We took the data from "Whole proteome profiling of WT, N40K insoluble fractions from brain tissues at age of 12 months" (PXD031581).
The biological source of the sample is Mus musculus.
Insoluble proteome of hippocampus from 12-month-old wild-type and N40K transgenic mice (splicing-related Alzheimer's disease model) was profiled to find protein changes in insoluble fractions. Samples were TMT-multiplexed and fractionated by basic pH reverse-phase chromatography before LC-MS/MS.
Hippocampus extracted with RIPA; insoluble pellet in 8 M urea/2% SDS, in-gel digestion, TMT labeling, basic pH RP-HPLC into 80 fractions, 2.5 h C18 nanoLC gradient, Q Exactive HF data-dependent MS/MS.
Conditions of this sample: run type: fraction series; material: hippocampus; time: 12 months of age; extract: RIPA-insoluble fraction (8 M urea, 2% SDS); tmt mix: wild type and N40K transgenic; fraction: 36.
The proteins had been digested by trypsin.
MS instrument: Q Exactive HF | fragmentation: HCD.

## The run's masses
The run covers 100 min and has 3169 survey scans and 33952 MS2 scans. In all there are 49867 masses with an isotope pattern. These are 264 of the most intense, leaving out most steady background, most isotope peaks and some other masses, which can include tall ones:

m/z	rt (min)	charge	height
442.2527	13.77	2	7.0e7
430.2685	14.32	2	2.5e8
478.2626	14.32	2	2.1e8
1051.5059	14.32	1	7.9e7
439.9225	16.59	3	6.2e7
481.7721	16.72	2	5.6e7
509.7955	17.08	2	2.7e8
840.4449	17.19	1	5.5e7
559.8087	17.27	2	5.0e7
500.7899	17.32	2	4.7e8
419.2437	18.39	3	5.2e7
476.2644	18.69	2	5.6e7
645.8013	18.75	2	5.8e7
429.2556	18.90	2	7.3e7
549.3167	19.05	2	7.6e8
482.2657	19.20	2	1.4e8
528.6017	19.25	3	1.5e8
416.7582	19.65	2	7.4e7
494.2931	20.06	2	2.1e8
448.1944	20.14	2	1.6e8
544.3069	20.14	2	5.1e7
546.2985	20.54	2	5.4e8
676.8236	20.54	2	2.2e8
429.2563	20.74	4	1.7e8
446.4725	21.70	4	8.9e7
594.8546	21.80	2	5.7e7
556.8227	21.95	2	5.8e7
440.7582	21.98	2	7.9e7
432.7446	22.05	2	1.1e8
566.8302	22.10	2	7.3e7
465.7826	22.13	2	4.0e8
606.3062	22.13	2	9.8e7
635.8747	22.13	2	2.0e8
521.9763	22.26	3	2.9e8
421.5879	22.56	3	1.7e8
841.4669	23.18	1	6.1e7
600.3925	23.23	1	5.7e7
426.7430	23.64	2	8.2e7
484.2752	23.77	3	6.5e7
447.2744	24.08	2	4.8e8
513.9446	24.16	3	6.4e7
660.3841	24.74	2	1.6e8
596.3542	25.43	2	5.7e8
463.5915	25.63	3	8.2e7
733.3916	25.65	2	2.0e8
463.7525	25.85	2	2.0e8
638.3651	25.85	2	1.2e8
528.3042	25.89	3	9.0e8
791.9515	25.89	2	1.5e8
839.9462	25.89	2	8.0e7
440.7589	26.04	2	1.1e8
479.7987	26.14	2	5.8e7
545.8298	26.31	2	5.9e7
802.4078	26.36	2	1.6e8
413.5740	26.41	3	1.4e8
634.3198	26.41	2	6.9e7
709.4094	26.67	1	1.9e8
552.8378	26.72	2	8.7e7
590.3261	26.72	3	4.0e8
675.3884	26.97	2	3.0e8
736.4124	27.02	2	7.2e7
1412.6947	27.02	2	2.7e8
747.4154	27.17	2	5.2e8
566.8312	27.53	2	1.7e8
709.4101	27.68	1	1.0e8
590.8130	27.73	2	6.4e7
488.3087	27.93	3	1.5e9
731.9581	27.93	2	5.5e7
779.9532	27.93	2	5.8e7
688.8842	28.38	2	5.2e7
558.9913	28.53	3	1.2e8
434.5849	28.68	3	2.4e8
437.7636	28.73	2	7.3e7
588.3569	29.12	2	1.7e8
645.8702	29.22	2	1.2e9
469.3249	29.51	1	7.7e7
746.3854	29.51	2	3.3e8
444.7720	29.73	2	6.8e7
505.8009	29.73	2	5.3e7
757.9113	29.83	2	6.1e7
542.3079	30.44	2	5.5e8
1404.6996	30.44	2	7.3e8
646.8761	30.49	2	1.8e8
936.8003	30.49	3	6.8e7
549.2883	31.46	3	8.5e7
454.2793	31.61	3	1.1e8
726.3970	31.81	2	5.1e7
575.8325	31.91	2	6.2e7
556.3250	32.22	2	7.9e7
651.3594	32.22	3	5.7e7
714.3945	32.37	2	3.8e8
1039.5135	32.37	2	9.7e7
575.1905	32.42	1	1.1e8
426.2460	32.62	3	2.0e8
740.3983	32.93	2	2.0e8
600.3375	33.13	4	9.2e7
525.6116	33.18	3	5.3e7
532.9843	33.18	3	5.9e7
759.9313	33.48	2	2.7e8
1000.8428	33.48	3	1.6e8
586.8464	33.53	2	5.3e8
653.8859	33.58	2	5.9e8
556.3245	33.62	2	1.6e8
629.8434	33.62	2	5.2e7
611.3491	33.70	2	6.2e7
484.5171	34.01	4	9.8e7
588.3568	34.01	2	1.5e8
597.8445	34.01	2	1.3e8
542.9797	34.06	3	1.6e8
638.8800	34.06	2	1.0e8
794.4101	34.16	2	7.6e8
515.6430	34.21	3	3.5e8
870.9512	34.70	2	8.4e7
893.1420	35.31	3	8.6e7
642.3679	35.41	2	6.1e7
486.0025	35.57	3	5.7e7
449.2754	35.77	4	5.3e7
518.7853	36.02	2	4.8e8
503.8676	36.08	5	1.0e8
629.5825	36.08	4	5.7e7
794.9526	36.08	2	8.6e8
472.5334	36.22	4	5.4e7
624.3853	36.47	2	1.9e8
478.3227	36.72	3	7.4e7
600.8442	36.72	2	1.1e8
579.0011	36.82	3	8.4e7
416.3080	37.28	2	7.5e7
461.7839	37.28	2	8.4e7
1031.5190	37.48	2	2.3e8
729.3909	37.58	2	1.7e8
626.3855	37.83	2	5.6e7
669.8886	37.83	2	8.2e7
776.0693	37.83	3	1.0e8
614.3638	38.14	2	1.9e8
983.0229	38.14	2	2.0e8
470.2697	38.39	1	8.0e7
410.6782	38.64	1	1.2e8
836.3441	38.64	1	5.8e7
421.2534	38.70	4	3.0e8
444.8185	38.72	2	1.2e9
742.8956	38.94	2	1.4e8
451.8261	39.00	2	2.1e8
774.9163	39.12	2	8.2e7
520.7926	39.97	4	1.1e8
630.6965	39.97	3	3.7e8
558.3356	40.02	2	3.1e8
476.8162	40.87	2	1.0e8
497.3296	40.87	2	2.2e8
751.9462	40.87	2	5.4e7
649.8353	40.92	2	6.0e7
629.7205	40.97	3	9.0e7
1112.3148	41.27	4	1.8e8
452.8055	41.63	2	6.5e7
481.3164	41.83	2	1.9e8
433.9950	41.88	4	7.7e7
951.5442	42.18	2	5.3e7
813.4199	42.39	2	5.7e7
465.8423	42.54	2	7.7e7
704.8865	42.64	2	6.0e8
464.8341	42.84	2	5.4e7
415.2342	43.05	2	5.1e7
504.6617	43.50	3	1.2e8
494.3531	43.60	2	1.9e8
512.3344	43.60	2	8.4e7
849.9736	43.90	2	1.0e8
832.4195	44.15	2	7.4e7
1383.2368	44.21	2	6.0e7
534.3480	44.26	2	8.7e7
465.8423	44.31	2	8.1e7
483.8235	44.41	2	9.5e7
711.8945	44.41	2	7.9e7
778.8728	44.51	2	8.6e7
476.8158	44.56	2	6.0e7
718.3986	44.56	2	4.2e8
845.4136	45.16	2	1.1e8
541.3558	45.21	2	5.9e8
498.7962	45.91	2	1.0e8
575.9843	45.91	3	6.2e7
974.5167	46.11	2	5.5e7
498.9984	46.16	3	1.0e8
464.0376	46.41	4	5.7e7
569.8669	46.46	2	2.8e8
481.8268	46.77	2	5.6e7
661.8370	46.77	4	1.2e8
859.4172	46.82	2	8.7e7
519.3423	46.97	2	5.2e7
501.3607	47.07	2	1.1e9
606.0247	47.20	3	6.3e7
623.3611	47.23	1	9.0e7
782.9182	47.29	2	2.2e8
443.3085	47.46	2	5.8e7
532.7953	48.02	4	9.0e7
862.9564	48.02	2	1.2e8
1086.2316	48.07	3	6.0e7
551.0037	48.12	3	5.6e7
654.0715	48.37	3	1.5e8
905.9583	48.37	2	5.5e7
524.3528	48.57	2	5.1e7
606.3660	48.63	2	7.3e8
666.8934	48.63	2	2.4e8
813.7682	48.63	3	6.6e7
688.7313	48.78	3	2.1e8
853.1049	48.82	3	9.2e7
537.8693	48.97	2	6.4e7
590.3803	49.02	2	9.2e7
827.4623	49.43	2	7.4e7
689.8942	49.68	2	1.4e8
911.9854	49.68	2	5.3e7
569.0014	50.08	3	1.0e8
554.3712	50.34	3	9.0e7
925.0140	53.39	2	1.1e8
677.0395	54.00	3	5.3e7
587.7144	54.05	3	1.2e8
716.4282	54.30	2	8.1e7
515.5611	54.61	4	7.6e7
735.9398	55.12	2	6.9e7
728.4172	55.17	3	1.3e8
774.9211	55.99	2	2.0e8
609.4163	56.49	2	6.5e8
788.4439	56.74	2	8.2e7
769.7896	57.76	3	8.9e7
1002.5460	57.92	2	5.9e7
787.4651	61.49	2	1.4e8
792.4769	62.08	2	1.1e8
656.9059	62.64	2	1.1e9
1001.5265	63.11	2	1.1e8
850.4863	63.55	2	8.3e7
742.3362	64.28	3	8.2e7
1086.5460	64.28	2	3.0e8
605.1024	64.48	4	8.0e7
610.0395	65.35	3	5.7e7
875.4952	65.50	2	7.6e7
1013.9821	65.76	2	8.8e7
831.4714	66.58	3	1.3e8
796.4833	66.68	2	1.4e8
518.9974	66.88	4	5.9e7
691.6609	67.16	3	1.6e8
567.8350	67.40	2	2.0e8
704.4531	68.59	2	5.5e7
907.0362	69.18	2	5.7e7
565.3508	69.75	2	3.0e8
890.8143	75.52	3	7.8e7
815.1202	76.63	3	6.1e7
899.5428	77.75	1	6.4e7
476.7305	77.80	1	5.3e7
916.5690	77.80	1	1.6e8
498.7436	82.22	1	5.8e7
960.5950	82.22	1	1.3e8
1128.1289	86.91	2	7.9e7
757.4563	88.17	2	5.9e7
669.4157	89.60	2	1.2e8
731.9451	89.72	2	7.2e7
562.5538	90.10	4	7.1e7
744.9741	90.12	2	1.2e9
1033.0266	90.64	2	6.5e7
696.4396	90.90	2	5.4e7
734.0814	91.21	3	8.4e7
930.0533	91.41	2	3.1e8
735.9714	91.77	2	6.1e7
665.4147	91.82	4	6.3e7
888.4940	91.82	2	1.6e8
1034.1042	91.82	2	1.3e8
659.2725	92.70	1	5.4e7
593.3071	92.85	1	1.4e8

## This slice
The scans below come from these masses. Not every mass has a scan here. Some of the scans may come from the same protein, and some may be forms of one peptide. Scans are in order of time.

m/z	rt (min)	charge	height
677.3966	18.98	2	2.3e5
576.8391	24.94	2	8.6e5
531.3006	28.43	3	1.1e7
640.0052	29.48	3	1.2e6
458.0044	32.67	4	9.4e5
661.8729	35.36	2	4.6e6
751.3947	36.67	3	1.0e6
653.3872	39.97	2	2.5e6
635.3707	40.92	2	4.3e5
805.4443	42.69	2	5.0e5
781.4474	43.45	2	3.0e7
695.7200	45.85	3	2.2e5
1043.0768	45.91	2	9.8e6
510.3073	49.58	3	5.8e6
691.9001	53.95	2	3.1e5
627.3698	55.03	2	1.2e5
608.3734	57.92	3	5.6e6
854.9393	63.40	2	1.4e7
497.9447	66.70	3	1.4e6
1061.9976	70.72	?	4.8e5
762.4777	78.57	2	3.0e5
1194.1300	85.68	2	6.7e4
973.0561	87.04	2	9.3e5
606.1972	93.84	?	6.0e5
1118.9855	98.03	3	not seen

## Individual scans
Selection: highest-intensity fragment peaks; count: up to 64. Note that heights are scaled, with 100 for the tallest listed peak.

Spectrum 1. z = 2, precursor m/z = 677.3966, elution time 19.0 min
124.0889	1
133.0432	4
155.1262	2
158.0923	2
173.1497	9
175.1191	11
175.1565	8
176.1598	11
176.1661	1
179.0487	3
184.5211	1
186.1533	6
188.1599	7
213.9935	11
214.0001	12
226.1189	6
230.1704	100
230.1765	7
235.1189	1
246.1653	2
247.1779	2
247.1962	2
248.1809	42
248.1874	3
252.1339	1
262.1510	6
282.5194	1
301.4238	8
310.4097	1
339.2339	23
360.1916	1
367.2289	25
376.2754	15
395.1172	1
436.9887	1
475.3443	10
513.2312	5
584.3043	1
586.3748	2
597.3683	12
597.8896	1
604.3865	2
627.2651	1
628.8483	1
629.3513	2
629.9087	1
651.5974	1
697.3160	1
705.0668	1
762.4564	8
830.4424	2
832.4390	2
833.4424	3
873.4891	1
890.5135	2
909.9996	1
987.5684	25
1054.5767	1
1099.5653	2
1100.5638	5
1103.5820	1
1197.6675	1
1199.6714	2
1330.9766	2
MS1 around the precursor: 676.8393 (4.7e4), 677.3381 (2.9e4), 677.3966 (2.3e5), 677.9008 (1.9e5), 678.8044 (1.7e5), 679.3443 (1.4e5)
Assignment: [TMT6plex]-HPQGTEVK[TMT6plex], 99%
From: Protein archease (Zbtb8os, Q505B7)
Annotation: intact tag (230.1704); a1 (339.2339); b1 (367.2289); y1 (376.2754); y2 (475.3443); internal PQGTE (513.2312); y3-H2O (586.3748); y3 (604.3865); y5 (762.4564); y6-NH3 (873.4891); y6 (890.5135); y7 (987.5684)

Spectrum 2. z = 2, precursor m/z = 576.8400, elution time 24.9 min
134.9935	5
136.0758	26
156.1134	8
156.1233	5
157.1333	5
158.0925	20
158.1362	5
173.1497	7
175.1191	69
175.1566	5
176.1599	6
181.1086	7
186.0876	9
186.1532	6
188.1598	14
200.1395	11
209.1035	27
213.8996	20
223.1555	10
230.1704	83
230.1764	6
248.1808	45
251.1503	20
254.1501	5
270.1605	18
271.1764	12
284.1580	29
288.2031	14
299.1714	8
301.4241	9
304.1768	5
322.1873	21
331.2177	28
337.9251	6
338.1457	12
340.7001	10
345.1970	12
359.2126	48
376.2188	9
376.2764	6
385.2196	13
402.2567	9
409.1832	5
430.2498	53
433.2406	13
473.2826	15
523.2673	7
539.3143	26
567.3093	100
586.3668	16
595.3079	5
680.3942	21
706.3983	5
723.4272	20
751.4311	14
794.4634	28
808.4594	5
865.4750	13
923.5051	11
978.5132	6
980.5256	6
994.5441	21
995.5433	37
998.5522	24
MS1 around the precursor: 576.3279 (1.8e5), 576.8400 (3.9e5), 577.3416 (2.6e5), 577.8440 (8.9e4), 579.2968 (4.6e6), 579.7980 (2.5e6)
Assignment: [TMT6plex]-EAHLANLR, 99%
From: ERC protein 2 (Erc2, Q6PH08)
Annotation: y1-NH3 (158.0925); y1 (175.1191); internal AH-CO (181.1086); internal AN (186.0876); internal AH (209.1035); internal HL-CO (223.1555); intact tag (230.1704); internal HL (251.1503); y2-NH3 (271.1764); y2 (288.2031); internal LAN (299.1714); internal AHL (322.1873); a1 (331.2177); b4^2+ (340.7001); b1 (359.2126); b5^2+ (376.2188); y3-NH3 (385.2196); a2 (402.2567); b2 (430.2498); b6^2+ (433.2406); y4 (473.2826); a3 (539.3143); b3 (567.3093); y5 (586.3668); b4 (680.3942); y6-NH3 (706.3983); y6 (723.4272); b5 (751.4311); y7 (794.4634); b6 (865.4750)

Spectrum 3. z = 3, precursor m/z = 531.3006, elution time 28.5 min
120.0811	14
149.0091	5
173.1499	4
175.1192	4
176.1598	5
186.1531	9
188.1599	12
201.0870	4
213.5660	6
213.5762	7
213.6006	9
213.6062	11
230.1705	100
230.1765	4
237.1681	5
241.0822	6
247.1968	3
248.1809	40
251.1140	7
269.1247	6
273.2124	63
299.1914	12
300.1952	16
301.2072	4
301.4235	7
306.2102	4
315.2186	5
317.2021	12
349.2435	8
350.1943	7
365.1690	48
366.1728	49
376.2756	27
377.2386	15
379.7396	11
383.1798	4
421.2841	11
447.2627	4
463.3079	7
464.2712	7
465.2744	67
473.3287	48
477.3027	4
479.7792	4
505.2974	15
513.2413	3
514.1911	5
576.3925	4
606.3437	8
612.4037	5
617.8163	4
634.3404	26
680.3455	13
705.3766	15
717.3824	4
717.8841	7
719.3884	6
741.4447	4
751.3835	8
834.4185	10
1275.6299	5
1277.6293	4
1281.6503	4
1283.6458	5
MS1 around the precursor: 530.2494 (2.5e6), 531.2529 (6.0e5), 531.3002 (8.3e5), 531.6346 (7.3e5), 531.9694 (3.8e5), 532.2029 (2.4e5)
Assignment: [TMT6plex]-FQEAEERPK[TMT6plex], 99%
From: Heat shock protein 105 kDa (Hsph1, Q61699)
Annotation: imm(F) (120.0811); intact tag (230.1705); y2^2+ (237.1681); y3^2+ (315.2186); a1 (349.2435); y1 (376.2756); b1 (377.2386); y4^2+ (379.7396); y2 (473.3287); a2 (477.3027); y6^2+ (479.7792); b2 (505.2974); a3 (606.3437); y3-NH3 (612.4037); b3 (634.3404); b4 (705.3766); y4-NH3 (741.4447); b5 (834.4185)

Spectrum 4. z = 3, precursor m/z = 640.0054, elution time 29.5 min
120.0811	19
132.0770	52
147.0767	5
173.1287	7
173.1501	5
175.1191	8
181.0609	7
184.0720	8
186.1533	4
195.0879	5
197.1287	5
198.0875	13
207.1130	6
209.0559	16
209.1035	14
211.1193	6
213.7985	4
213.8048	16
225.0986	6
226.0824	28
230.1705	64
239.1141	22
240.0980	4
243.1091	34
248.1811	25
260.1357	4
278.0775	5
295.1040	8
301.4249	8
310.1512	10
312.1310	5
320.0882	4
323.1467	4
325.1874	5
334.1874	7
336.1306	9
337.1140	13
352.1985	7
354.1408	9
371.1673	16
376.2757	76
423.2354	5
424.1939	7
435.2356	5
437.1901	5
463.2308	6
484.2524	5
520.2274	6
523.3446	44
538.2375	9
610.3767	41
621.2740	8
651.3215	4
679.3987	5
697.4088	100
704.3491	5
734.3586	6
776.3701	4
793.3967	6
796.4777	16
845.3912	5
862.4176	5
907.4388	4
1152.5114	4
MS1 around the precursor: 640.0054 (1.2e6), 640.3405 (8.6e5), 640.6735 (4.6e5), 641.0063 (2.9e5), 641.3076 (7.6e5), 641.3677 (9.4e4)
Assignment: NQQITHANNTVSSFK[TMT6plex], 99%
From: Heat shock protein 105 kDa (Hsph1, Q61699)
Annotation: imm(F) (120.0811); internal HA (209.1035); internal TH-CO (211.1193); b2-H2O (225.0986); b2-NH3 (226.0824); intact tag (230.1705); internal TH (239.1141); b2 (243.1091); internal THA (310.1512); internal HAN (323.1467); internal ITH-H2O (334.1874); internal ITH (352.1985); b3-NH3 (354.1408); b3 (371.1673); y1 (376.2757); internal ITHA (423.2354); internal THAN (424.1939); internal HANN (437.1901); b4 (484.2524); y2 (523.3446); y3 (610.3767); y4-H2O (679.3987); y4 (697.4088); b6-H2O (704.3491); b7-NH3 (776.3701); b7 (793.3967); y5 (796.4777); b8 (907.4388)

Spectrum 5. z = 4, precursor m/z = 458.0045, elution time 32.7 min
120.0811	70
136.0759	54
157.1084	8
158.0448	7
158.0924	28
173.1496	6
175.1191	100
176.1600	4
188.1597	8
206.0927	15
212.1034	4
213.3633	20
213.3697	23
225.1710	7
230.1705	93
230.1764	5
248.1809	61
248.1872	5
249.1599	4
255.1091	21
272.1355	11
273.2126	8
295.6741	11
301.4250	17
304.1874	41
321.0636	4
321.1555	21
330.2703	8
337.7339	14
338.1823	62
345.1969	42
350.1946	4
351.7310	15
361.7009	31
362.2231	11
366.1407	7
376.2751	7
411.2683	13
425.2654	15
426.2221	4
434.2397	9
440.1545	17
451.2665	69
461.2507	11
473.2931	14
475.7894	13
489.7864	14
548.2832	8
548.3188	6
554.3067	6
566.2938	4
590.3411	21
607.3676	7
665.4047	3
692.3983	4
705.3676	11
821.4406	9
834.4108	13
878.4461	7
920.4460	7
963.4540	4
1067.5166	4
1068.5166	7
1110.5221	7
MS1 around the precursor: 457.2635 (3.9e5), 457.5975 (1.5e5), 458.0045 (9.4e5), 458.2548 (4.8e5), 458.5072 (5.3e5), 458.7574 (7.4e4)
Assignment: [TMT6plex]-DK[TMT6plex]FEEDRIYR, 99%
From: Acetyl-CoA carboxylase 1 (Acaca, Q5SWU9)
Annotation: imm(F) (120.0811); imm(Y) (136.0759); y1-H2O (157.1084); y1-NH3 (158.0924); y1 (175.1191); intact tag (230.1705); internal DR (272.1355); y4-NH3^2+ (295.6741); y4^2+ (304.1874); y2-NH3 (321.1555); y2 (338.1823); b1 (345.1969); b2^2+ (351.7310); y5^2+ (361.7009); b3^2+ (425.2654); y6^2+ (426.2221); y3-NH3 (434.2397); y3 (451.2665); b4^2+ (489.7864); internal DRIY (548.2832); b5^2+ (554.3067); y4-NH3 (590.3411); y4 (607.3676); y5-NH3 (705.3676); y6-NH3 (834.4108); y7-NH3 (963.4540); y8-NH3 (1110.5221)

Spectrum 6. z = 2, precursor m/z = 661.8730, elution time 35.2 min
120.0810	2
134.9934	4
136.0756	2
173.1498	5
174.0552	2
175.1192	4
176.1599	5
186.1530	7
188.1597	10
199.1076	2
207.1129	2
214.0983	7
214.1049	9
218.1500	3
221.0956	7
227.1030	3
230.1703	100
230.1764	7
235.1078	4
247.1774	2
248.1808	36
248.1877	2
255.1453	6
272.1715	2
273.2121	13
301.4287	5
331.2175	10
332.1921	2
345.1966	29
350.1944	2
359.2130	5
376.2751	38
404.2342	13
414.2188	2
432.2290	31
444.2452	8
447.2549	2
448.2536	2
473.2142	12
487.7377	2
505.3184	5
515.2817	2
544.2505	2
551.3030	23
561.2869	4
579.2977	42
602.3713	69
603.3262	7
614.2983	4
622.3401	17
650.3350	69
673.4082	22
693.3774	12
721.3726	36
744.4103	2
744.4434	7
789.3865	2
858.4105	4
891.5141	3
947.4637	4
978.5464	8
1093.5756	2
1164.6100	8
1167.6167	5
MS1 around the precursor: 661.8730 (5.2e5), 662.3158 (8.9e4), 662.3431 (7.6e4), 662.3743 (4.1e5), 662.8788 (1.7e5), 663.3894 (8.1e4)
Assignment: [TMT6plex]-DSFAAPEK[TMT6plex], 99%
From: BTB/POZ domain-containing protein 9 (Btbd9, Q8C726)
Annotation: imm(F) (120.0810); internal PE-CO (199.1076); internal SF-CO (207.1129); internal PE (227.1030); intact tag (230.1703); internal SF (235.1078); b1 (345.1966); y1 (376.2751); a2 (404.2342); b2-H2O (414.2188); b2 (432.2290); y2 (505.3184); a3 (551.3030); b3-H2O (561.2869); b3 (579.2977); y3 (602.3713); a4 (622.3401); b4 (650.3350); y4 (673.4082); a5 (693.3774); b5 (721.3726); y5 (744.4434); y6 (891.5141); b7 (947.4637); y7 (978.5464)

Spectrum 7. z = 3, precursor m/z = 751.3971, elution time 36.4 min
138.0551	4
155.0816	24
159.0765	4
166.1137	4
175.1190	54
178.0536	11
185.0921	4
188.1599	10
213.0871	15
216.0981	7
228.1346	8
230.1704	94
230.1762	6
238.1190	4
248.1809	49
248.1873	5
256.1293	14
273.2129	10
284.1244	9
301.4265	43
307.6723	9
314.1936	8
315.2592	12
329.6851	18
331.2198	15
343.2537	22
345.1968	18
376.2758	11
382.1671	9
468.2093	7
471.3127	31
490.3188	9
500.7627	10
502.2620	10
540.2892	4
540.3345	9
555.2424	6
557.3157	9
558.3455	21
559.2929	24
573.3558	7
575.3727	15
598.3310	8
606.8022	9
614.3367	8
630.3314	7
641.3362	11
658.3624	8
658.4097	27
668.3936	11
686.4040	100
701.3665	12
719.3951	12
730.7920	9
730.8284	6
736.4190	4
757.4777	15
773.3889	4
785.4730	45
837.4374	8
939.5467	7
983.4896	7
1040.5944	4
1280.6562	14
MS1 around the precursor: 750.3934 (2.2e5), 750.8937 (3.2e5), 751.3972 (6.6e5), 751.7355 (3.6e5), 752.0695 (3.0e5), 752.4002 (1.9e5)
Assignment: [TMT6plex]-LQSQVPGTPDAGVDTPERR, 99%
From: Zinc finger CCCH-type with G patch domain-containing protein (Zgpat, Q8VDM1)
Annotation: internal PG (155.0816); internal GT (159.0765); y2^2+ (166.1137); y1 (175.1190); internal PD-CO (185.0921); internal PD (213.0871); internal QS (216.0981); internal QV (228.1346); intact tag (230.1704); internal PGT-H2O (238.1190); internal PGT (256.1293); internal PDA (284.1244); y2-NH3 (314.1936); a1 (315.2592); y5^2+ (329.6851); y2 (331.2198); b1 (343.2537); internal PGTPD (468.2093); b2 (471.3127); y9^2+ (500.7627); y4-NH3 (540.2892); b3-H2O (540.3345); internal PDAGVD (555.2424); y4 (557.3157); b3 (558.3455); y11^2+ (606.8022); y5-NH3 (641.3362); y5 (658.3624); a4 (658.4097); b4-H2O (668.3936); b4 (686.4040); a5 (757.4777); y6 (773.3889); b5 (785.4730); b7 (939.5467); y9-NH3 (983.4896); b8 (1040.5944)

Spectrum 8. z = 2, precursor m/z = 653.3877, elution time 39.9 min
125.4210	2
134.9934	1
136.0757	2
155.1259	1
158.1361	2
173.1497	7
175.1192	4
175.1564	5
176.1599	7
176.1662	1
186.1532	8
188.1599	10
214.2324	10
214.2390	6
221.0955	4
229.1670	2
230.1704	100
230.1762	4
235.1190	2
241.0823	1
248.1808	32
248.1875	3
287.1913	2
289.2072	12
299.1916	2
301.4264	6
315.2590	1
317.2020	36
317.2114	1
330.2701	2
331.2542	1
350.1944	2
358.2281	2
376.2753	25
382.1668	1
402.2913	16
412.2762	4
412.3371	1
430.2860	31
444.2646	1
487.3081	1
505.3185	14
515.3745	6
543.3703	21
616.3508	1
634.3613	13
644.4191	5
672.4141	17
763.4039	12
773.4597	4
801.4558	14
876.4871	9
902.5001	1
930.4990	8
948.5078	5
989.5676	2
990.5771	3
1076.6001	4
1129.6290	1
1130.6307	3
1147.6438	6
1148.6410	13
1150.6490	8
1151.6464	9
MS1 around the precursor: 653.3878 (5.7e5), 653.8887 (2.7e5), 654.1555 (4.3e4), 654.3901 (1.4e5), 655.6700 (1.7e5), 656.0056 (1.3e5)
Assignment: [TMT6plex]-SLLEEEK[TMT6plex], 99%
From: NACHT and WD repeat domain-containing protein 2 (Nwd2, Q6P5U7) (or a close relative)
Annotation: intact tag (230.1704); a1 (289.2072); b1 (317.2020); y1 (376.2753); a2 (402.2913); b2-H2O (412.2762); b2 (430.2860); y2-H2O (487.3081); y2 (505.3185); a3 (515.3745); b3 (543.3703); y3-H2O (616.3508); y3 (634.3613); a4 (644.4191); b4 (672.4141); y4 (763.4039); a5 (773.4597); b5 (801.4558); y5 (876.4871); a6 (902.5001); b6 (930.4990); y6 (989.5676)

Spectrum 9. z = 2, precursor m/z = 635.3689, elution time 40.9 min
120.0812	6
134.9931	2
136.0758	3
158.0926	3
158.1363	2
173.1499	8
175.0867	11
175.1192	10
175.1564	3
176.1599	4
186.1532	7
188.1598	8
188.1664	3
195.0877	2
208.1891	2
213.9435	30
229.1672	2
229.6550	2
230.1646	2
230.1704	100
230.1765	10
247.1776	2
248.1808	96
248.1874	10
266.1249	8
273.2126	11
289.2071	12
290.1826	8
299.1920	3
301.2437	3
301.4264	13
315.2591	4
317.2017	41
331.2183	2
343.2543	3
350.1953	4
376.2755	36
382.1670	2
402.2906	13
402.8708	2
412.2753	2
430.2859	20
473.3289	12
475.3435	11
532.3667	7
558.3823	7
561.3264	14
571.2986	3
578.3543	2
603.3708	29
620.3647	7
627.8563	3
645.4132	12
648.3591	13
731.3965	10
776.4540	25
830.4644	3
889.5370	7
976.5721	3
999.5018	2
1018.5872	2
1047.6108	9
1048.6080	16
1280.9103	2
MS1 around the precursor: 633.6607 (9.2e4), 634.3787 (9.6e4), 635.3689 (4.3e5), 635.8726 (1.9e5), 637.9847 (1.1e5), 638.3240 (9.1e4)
Assignment: [TMT6plex]-SIMSM[Oxidation]VK[TMT6plex], 99%
From: Protein O-GlcNAcase (Oga, Q9EQQ9)
Annotation: intact tag (230.1704); a1 (289.2071); b1 (317.2017); y1 (376.2755); a2 (402.2906); b2-H2O (412.2753); b2 (430.2859); y2 (475.3435); y3-CH4SO (558.3823); b3 (561.3264); precursor-CH4SO^2+ (603.3708); a4 (620.3647); y4-CH4SO (645.4132); b4 (648.3591); b5-CH4SO (731.3965); y5-CH4SO (776.4540); b6-CH4SO (830.4644); y6-CH4SO (889.5370)

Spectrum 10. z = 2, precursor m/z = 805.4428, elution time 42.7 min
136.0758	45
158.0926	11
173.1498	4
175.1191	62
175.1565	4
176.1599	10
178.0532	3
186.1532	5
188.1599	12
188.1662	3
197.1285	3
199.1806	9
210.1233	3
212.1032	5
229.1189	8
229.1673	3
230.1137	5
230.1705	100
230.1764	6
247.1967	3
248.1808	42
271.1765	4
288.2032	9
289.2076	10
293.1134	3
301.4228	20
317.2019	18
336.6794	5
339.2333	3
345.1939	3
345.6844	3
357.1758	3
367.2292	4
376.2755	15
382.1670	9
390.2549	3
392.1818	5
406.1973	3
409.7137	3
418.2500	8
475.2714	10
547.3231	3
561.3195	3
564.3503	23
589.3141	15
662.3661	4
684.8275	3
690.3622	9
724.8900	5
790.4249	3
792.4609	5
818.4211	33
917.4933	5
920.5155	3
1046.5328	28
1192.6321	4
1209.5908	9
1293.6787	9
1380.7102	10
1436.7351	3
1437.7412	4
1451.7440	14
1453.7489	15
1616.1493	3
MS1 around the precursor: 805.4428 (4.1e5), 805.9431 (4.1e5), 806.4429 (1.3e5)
Assignment: [TMT6plex]-STGNTQVEYIIR, 99%
From: Intraflagellar transport protein 56 (Ift56, Q8BS45)
Annotation: imm(Y) (136.0758); y1-NH3 (158.0926); y1 (175.1191); internal TQ-H2O (212.1032); internal VE (229.1189); internal TQ (230.1137); intact tag (230.1705); y2-NH3 (271.1765); y2 (288.2032); a1 (289.2076); internal EY (293.1134); b1 (317.2019); internal QVE (357.1758); a2 (390.2549); internal VEY (392.1818); internal EYI (406.1973); b2 (418.2500); b3 (475.2714); y4-NH3 (547.3231); a4 (561.3195); y4 (564.3503); b4 (589.3141); a5 (662.3661); b5 (690.3622); a6 (790.4249); y6 (792.4609); b6 (818.4211); b7 (917.4933); y7 (920.5155); b8 (1046.5328); y10 (1192.6321); b9 (1209.5908); y11 (1293.6787)

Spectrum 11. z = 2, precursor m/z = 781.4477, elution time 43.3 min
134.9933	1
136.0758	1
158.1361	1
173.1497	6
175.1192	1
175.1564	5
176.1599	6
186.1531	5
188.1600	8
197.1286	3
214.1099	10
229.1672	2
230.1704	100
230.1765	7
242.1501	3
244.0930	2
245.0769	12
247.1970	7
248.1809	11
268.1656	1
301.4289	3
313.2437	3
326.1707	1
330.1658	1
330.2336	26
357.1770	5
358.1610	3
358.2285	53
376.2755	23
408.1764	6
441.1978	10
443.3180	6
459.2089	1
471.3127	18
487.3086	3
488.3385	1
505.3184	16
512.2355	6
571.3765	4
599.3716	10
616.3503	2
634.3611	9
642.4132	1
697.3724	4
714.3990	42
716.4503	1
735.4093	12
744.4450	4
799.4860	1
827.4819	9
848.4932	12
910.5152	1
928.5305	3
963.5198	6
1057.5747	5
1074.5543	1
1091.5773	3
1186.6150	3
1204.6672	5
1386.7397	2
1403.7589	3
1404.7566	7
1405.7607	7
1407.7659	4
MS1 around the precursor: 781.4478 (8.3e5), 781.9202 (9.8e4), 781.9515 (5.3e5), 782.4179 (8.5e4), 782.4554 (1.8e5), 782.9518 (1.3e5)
Assignment: [TMT6plex]-QLQDLTEEK[TMT6plex], 99%
From: ERC protein 2 (Erc2, Q6PH08)
Annotation: intact tag (230.1704); internal LQ (242.1501); internal QD (244.0930); internal DLT (330.1658); a1 (330.2336); internal LQD (357.1770); b1 (358.2285); y1 (376.2755); a2 (443.3180); internal DLTE (459.2089); b2 (471.3127); y2-H2O (487.3086); y2 (505.3184); a3 (571.3765); b3 (599.3716); y3-H2O (616.3503); y3 (634.3611); b4-NH3 (697.3724); b4 (714.3990); y4 (735.4093); a5 (799.4860); b5 (827.4819); y5 (848.4932); b6-H2O (910.5152); b6 (928.5305); y6 (963.5198); b7 (1057.5747); y7-NH3 (1074.5543); y7 (1091.5773); b8 (1186.6150); y8 (1204.6672)

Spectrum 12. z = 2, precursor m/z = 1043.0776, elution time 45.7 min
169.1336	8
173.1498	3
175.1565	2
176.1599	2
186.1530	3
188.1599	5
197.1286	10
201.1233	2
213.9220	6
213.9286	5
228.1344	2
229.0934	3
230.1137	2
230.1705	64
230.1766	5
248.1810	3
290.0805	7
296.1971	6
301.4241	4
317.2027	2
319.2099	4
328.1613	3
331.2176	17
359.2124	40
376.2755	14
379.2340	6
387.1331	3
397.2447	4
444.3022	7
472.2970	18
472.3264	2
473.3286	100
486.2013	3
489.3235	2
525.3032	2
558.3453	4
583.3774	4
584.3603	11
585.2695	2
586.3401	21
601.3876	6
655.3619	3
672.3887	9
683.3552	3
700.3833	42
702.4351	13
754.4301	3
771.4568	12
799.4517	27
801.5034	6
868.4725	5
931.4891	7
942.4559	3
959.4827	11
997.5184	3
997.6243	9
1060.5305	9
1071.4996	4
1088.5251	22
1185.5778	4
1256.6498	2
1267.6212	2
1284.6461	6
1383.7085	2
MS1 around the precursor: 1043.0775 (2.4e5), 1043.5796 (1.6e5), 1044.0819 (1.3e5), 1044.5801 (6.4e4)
Assignment: [TMT6plex]-ELNNVC[Carbamidomethyl]EPVVTQPK[TMT6plex], 99%
From: Heat shock protein 105 kDa (Hsph1, Q61699)
Annotation: internal PV-CO (169.1336); internal PV (197.1286); internal VT (201.1233); internal LN (228.1344); internal NN (229.0934); internal TQ (230.1137); intact tag (230.1705); internal C[Carbamidomethyl]E (290.0805); internal PVV (296.1971); internal NNV (328.1613); a1 (331.2176); b1 (359.2124); y1 (376.2755); internal C[Carbamidomethyl]EP (387.1331); internal PVVT (397.2447); a2 (444.3022); b2 (472.2970); y2 (473.3286); internal VC[Carbamidomethyl]EP (486.2013); internal PVVTQ (525.3032); a3 (558.3453); y3-H2O (583.3774); y3-NH3 (584.3603); b3 (586.3401); y3 (601.3876); a4 (672.3887); b4-NH3 (683.3552); b4 (700.3833); y4 (702.4351); a5 (771.4568); b5 (799.4517); y5 (801.5034); a6 (931.4891); b6-NH3 (942.4559); b6 (959.4827); y7 (997.6243); a7 (1060.5305); b7-NH3 (1071.4996); b7 (1088.5251); b8 (1185.5778); a9 (1256.6498); b9-NH3 (1267.6212); b9 (1284.6461); b10 (1383.7085)

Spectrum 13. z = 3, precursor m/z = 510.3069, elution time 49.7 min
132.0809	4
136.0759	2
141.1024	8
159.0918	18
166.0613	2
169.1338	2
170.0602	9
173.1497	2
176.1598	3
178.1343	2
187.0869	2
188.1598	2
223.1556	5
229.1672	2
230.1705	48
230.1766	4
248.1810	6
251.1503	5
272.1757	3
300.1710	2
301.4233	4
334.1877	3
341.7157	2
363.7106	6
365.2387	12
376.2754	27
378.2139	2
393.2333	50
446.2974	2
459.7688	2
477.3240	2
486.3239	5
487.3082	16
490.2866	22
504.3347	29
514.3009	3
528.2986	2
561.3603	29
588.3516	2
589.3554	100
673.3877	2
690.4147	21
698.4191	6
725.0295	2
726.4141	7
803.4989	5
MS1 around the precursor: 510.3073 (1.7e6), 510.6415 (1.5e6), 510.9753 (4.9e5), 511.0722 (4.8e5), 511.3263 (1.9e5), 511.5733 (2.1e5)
Assignment: [TMT6plex]-YPVHLWQK[TMT6plex], 99%
From: Large ribosomal subunit protein bL28m (Mrpl28, Q9D1B9)
Annotation: imm(Y) (136.0759); imm(W) (159.0918); internal HL-CO (223.1556); intact tag (230.1705); internal HL (251.1503); internal LW-CO (272.1757); internal LW (300.1710); internal PVH (334.1877); b4^2+ (363.7106); a1 (365.2387); y1 (376.2754); b1 (393.2333); y2-H2O (486.3239); y2-NH3 (487.3082); b2 (490.2866); y2 (504.3347); a3 (561.3603); b3 (589.3554); y3-NH3 (673.3877); y3 (690.4147); a4 (698.4191); b4 (726.4141); y4 (803.4989)

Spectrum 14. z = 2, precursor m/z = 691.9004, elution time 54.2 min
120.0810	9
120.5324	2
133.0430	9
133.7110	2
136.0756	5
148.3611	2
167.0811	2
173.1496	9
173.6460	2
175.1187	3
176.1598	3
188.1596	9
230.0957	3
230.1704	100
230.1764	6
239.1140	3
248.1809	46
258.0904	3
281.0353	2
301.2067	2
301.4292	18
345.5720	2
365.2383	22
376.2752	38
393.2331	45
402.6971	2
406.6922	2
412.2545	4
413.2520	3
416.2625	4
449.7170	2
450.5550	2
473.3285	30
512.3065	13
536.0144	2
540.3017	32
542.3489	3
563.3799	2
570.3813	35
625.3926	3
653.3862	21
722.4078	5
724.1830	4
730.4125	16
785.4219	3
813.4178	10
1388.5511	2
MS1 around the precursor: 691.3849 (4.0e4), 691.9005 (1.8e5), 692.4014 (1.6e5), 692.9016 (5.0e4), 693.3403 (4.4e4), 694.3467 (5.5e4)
Assignment: [TMT6plex]-YFIC[Carbamidomethyl]PPK[TMT6plex], 99%
From: CAP-Gly domain-containing linker protein 3 (Clip3, B9EHT4)
Annotation: imm(F) (120.0810); imm(C(cam)) (133.0430); imm(Y) (136.0756); internal C[Carbamidomethyl]P-CO (230.0957); intact tag (230.1704); internal C[Carbamidomethyl]P (258.0904); a1 (365.2383); y1 (376.2752); b1 (393.2331); y2 (473.3285); a2 (512.3065); b2 (540.3017); y3 (570.3813); a3 (625.3926); b3 (653.3862); y4 (730.4125); a4 (785.4219); b4 (813.4178)

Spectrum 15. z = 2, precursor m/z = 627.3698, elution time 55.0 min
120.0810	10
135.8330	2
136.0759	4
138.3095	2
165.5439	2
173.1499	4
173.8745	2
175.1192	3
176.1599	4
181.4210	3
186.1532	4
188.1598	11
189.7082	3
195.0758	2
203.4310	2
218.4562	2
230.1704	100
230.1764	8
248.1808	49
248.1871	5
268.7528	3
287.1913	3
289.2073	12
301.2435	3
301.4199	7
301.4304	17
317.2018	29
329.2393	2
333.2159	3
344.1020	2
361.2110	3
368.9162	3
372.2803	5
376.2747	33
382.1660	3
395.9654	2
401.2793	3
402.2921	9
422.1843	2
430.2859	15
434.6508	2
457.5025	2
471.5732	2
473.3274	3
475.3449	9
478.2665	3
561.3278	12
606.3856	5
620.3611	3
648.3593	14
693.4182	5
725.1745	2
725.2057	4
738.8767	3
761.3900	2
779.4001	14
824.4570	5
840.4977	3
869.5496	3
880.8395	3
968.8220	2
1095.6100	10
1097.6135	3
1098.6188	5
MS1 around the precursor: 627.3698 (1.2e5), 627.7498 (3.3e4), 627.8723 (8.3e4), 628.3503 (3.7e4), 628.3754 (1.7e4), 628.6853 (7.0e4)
Compared with scan 9, the neutral mass is about 16.00 Da lighter. The peaks in common include scan 9's b1, b2, b3, b4, y1 and y2.
Assignment: [TMT6plex]-SIMSMVK[TMT6plex], 90%
From: Protein O-GlcNAcase (Oga, Q9EQQ9)
Annotation: intact tag (230.1704); a1 (289.2073); b1 (317.2018); y1 (376.2747); a2 (402.2921); b2 (430.2859); y2 (475.3449); b3 (561.3278); y3 (606.3856); a4 (620.3611); b4 (648.3593); y4 (693.4182); b5-H2O (761.3900); b5 (779.4001); y5 (824.4570)

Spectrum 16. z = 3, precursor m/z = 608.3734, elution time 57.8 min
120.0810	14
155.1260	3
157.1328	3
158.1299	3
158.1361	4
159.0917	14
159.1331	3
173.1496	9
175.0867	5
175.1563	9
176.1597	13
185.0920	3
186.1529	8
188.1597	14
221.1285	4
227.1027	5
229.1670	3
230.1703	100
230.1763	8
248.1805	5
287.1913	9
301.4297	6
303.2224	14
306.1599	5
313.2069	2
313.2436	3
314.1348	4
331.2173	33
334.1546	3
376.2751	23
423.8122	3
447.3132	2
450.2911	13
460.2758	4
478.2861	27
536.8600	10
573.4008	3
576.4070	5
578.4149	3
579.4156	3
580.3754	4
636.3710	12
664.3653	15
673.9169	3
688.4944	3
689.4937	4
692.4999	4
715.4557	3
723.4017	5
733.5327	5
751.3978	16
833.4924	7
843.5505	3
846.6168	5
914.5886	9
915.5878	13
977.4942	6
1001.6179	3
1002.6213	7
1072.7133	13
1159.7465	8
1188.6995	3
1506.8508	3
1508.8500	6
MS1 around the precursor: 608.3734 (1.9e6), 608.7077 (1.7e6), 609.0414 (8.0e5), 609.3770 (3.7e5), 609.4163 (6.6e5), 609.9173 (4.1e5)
Assignment: [TMT6plex]-TFWSPELK[TMT6plex]K[TMT6plex], 99%
From: ERC protein 2 (Erc2, Q6PH08) (or a close relative)
Annotation: imm(F) (120.0810); imm(W) (159.0917); internal SP (185.0920); internal PE (227.1027); intact tag (230.1703); a1 (303.2224); internal FW-CO (306.1599); internal SPE (314.1348); b1 (331.2173); internal FW (334.1546); y1 (376.2751); y3^2+ (423.8122); a2 (450.2911); b2-H2O (460.2758); b2 (478.2861); y5^2+ (536.8600); y6^2+ (580.3754); a3 (636.3710); b3 (664.3653); a4 (723.4017); y2 (733.5327); b4 (751.3978); y3 (846.6168); b6 (977.4942); y5 (1072.7133); y6 (1159.7465)

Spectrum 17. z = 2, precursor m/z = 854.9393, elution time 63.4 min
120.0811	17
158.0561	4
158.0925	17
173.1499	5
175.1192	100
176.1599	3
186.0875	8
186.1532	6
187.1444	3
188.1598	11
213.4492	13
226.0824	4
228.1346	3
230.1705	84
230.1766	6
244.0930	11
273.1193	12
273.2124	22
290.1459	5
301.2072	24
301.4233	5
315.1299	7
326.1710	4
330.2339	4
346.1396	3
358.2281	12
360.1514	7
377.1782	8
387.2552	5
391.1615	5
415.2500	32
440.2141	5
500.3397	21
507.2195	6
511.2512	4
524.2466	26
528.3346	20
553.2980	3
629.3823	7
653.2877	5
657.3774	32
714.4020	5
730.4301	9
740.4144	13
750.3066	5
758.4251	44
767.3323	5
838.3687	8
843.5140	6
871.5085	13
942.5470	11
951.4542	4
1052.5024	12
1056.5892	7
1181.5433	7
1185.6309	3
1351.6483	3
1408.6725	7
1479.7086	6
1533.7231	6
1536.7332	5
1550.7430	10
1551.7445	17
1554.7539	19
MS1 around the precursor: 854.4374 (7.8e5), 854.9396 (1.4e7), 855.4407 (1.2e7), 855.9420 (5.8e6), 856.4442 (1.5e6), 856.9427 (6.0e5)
Assignment: [TMT6plex]-AGGIETIANEFSDR, 99%
From: Heat shock protein 105 kDa (Hsph1, Q61699)
Annotation: imm(F) (120.0811); y1-NH3 (158.0925); y1 (175.1192); internal AN (186.0875); internal NE-H2O (226.0824); internal GGI (228.1346); intact tag (230.1705); internal NE (244.0930); y2-NH3 (273.1193); a1 (273.2124); y2 (290.1459); b1 (301.2072); internal ANE (315.1299); a2 (330.2339); b2 (358.2281); y3-NH3 (360.1514); y3 (377.1782); a3 (387.2552); internal NEF (391.1615); b3 (415.2500); a4 (500.3397); y4-NH3 (507.2195); y4 (524.2466); b4 (528.3346); a5 (629.3823); y5 (653.2877); b5 (657.3774); a6 (730.4301); b6-H2O (740.4144); y6-NH3 (750.3066); b6 (758.4251); y6 (767.3323); y7 (838.3687); a7 (843.5140); b7 (871.5085); b8 (942.5470); y8 (951.4542); y9 (1052.5024); b9 (1056.5892); y10 (1181.5433); b10 (1185.6309); y12 (1351.6483); y13 (1408.6725)

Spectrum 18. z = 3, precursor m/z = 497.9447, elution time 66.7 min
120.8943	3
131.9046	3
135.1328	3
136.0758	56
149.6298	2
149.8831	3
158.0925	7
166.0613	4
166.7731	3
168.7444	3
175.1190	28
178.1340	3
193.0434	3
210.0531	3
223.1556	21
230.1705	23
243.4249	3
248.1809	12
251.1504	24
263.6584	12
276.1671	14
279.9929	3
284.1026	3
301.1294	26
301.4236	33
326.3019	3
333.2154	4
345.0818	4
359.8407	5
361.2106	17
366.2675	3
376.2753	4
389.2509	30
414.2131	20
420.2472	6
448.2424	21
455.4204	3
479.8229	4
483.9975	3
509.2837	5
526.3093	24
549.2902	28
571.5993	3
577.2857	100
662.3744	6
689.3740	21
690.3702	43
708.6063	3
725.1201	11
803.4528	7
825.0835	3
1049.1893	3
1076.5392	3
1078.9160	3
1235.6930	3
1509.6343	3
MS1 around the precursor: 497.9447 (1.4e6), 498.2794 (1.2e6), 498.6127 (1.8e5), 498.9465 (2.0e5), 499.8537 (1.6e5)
Assignment: [TMT6plex]-MSELLYHLTR, 99%
From: NACHT and WD repeat domain-containing protein 2 (Nwd2, Q6P5U7)
Annotation: imm(Y) (136.0758); y1-NH3 (158.0925); y1 (175.1190); internal HL-CO (223.1556); intact tag (230.1705); internal HL (251.1504); y4^2+ (263.6584); y2 (276.1671); internal YH (301.1294); a1 (333.2154); b1 (361.2106); y3 (389.2509); internal LYH (414.2131); a2 (420.2472); b2 (448.2424); y4-NH3 (509.2837); y4 (526.3093); a3 (549.2902); b3 (577.2857); a4 (662.3744); y5 (689.3740); b4 (690.3702); b5 (803.4528)

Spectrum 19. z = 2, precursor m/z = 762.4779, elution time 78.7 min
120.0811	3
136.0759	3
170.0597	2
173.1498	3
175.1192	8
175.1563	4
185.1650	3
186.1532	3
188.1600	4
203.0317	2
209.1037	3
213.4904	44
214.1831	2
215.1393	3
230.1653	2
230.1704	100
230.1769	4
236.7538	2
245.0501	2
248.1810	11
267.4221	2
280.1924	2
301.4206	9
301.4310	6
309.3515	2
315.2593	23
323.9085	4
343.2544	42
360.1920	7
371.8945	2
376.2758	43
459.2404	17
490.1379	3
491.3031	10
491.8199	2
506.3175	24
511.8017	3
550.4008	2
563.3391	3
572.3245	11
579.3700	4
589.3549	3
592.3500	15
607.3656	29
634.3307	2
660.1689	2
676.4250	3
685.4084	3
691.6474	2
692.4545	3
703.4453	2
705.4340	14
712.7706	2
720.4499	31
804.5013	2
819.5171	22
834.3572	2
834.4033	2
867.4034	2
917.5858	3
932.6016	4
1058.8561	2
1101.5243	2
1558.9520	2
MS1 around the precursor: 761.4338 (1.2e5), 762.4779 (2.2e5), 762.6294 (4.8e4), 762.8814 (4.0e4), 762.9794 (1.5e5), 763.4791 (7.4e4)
Assignment: [TMT6plex]-LYTLVITDK[TMT6plex], 99%
From: Large ribosomal subunit protein eL38 (Rpl38, Q9JJI8)
Annotation: imm(Y) (136.0759); internal TL (215.1393); intact tag (230.1704); a1 (315.2593); b1 (343.2544); y1 (376.2758); y2 (491.3031); b2 (506.3175); a3 (579.3700); b3-H2O (589.3549); y3 (592.3500); b3 (607.3656); a4 (692.4545); y4 (705.4340); b4 (720.4499); y5 (804.5013); b5 (819.5171); y6 (917.5858); b6 (932.6016)

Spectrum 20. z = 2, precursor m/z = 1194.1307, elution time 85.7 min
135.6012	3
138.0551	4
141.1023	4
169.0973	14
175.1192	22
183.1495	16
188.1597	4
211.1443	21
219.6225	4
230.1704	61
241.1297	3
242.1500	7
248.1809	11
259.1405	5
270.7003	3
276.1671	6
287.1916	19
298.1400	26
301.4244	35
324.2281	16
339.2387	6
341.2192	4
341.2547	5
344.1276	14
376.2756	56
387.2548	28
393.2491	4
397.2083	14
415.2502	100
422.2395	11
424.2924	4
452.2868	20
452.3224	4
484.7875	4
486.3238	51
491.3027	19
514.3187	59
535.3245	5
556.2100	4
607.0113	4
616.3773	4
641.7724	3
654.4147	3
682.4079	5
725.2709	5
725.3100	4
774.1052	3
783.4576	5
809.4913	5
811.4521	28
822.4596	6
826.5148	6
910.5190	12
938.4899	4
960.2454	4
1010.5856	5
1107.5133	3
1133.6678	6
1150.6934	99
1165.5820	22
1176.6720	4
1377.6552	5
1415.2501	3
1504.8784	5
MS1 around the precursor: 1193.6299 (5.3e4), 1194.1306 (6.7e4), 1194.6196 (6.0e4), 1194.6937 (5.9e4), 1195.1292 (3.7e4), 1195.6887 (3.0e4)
Assignment: [TMT6plex]-GQVPAEVVPDPMDMSLDK[TMT6plex] with an M+1 precursor, 99%
From: CAP-Gly domain-containing linker protein 3 (Clip3, B9EHT4)
Annotation: internal PA-CO (141.1023); internal PA (169.0973); intact tag (230.1704); b1 (287.1916); internal PAE (298.1400); internal DPM (344.1276); y1 (376.2756); a2 (387.2548); internal VPAE (397.2083); b2 (415.2502); a3 (486.3238); y2 (491.3027); b3 (514.3187); internal PDPMD (556.2100); a5 (654.4147); b5 (682.4079); a6 (783.4576); b6 (811.4521); y5 (822.4596); b7 (910.5190); y8 (1165.5820); y10 (1377.6552)

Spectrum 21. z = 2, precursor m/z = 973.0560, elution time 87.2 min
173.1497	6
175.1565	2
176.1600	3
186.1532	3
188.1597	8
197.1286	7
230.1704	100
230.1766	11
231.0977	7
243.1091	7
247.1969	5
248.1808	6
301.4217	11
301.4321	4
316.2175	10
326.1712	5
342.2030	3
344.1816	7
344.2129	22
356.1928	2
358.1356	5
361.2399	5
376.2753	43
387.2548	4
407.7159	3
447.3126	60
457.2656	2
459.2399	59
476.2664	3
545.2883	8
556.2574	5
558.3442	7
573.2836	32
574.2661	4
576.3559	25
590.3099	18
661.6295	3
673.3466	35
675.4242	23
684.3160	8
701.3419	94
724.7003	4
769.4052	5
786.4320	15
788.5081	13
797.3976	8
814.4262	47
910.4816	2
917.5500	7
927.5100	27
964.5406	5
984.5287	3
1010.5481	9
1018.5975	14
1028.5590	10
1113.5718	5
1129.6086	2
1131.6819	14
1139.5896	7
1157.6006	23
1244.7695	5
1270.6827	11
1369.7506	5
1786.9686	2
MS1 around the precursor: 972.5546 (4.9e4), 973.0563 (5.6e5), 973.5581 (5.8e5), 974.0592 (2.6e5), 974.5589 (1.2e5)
Assignment: [TMT6plex]-NDNQILTEIVEAK[TMT6plex], 99%
From: Protein O-GlcNAcase (Oga, Q9EQQ9)
Annotation: intact tag (230.1704); internal TE (231.0977); internal NQ (243.1091); a1 (316.2175); internal LTE-H2O (326.1712); internal EIV (342.2030); internal LTE (344.1816); b1 (344.2129); internal NQI (356.1928); internal DNQ (358.1356); y1 (376.2753); y2 (447.3126); internal ILTE (457.2656); b2 (459.2399); a3 (545.2883); b3-NH3 (556.2574); y3-H2O (558.3442); b3 (573.2836); y3 (576.3559); a4 (673.3466); y4 (675.4242); b4-NH3 (684.3160); b4 (701.3419); a5 (786.4320); y5 (788.5081); b5-NH3 (797.3976); b5 (814.4262); b6-NH3 (910.4816); y6 (917.5500); b6 (927.5100); precursor-NH3^2+ (964.5406); b7-H2O (1010.5481); y7 (1018.5975); b7 (1028.5590); a8 (1129.6086); y8 (1131.6819); b8-H2O (1139.5896); b8 (1157.6006); y9 (1244.7695); b9 (1270.6827); b10 (1369.7506)

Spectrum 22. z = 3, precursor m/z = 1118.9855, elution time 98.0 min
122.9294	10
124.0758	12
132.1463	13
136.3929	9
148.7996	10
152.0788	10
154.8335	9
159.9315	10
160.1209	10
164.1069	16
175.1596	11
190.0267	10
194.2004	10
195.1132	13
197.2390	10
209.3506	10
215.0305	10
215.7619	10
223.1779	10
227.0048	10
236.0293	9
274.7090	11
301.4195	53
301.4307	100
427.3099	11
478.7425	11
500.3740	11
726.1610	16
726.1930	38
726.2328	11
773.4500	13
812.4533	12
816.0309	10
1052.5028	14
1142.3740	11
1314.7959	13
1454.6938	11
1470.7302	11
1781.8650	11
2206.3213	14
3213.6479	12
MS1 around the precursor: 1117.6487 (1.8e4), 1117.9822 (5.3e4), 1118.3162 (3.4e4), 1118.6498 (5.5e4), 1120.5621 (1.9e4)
Assignment: unknown

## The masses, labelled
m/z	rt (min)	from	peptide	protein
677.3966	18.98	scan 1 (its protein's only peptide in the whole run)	[TMT6plex]-HPQGTEVK[TMT6plex]	Zbtb8os (rests on one peptide)
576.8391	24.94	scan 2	[TMT6plex]-EAHLANLR	Erc2
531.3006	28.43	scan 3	[TMT6plex]-FQEAEERPK[TMT6plex]	Hsph1
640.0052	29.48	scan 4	NQQITHANNTVSSFK[TMT6plex]	Hsph1
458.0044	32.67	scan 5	[TMT6plex]-DK[TMT6plex]FEEDRIYR	Acaca
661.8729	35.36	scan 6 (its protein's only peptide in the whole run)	[TMT6plex]-DSFAAPEK[TMT6plex]	Btbd9 (rests on one peptide)
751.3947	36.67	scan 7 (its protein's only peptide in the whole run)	[TMT6plex]-LQSQVPGTPDAGVDTPERR	Zgpat (rests on one peptide)
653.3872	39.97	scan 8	[TMT6plex]-SLLEEEK[TMT6plex]	Nwd2 (or a close relative)
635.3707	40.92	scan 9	[TMT6plex]-SIMSM[Oxidation]VK[TMT6plex]	Oga
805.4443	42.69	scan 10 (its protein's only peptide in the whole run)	[TMT6plex]-STGNTQVEYIIR	Ift56 (rests on one peptide)
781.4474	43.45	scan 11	[TMT6plex]-QLQDLTEEK[TMT6plex]	Erc2
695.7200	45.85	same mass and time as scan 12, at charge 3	[TMT6plex]-ELNNVC[Carbamidomethyl]EPVVTQPK[TMT6plex]	Hsph1
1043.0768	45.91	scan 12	[TMT6plex]-ELNNVC[Carbamidomethyl]EPVVTQPK[TMT6plex]	Hsph1
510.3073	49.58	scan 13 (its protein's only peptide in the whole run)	[TMT6plex]-YPVHLWQK[TMT6plex]	Mrpl28 (rests on one peptide)
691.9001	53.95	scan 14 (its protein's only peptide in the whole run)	[TMT6plex]-YFIC[Carbamidomethyl]PPK[TMT6plex]	Clip3 (rests on one peptide)
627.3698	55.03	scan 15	[TMT6plex]-SIMSMVK[TMT6plex]	Oga
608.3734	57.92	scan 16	[TMT6plex]-TFWSPELK[TMT6plex]K[TMT6plex]	Erc2 (or a close relative)
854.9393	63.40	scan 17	[TMT6plex]-AGGIETIANEFSDR	Hsph1
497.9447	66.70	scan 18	[TMT6plex]-MSELLYHLTR	Nwd2
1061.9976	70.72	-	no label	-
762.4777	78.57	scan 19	[TMT6plex]-LYTLVITDK[TMT6plex]	Rpl38
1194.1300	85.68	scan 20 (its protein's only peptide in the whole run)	[TMT6plex]-GQVPAEVVPDPMDMSLDK[TMT6plex] with an M+1 precursor	Clip3 (rests on one peptide)
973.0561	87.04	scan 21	[TMT6plex]-NDNQILTEIVEAK[TMT6plex]	Oga
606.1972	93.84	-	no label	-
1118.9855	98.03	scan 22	no label	-

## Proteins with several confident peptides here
- Scans 2, 11 and 16: 3 peptides of ERC protein 2 (Erc2, Q6PH08). These scans cover residues 184-192, 512-520 and 834-841 of its 957 residues. 1 of the peptides could also come from a close relative.
- Scans 3, 4, 12 and 17: 4 peptides of Heat shock protein 105 kDa (Hsph1, Q61699). These scans cover residues 20-33, 54-68, 707-715 and 792-805 of its 858 residues.
- Scans 8 and 18: 2 peptides of NACHT and WD repeat domain-containing protein 2 (Nwd2, Q6P5U7). These scans cover residues 792-798 and 834-843 of its 1742 residues. 1 of the peptides could also come from a close relative.
- Scans 9, 15 and 21: 2 peptides of Protein O-GlcNAcase (Oga, Q9EQQ9). These scans cover residues 479-491 and 649-655 of its 916 residues.
- Scans 14 and 20: 2 peptides of CAP-Gly domain-containing linker protein 3 (Clip3, B9EHT4). These scans cover residues 231-248 and 344-350 of its 547 residues.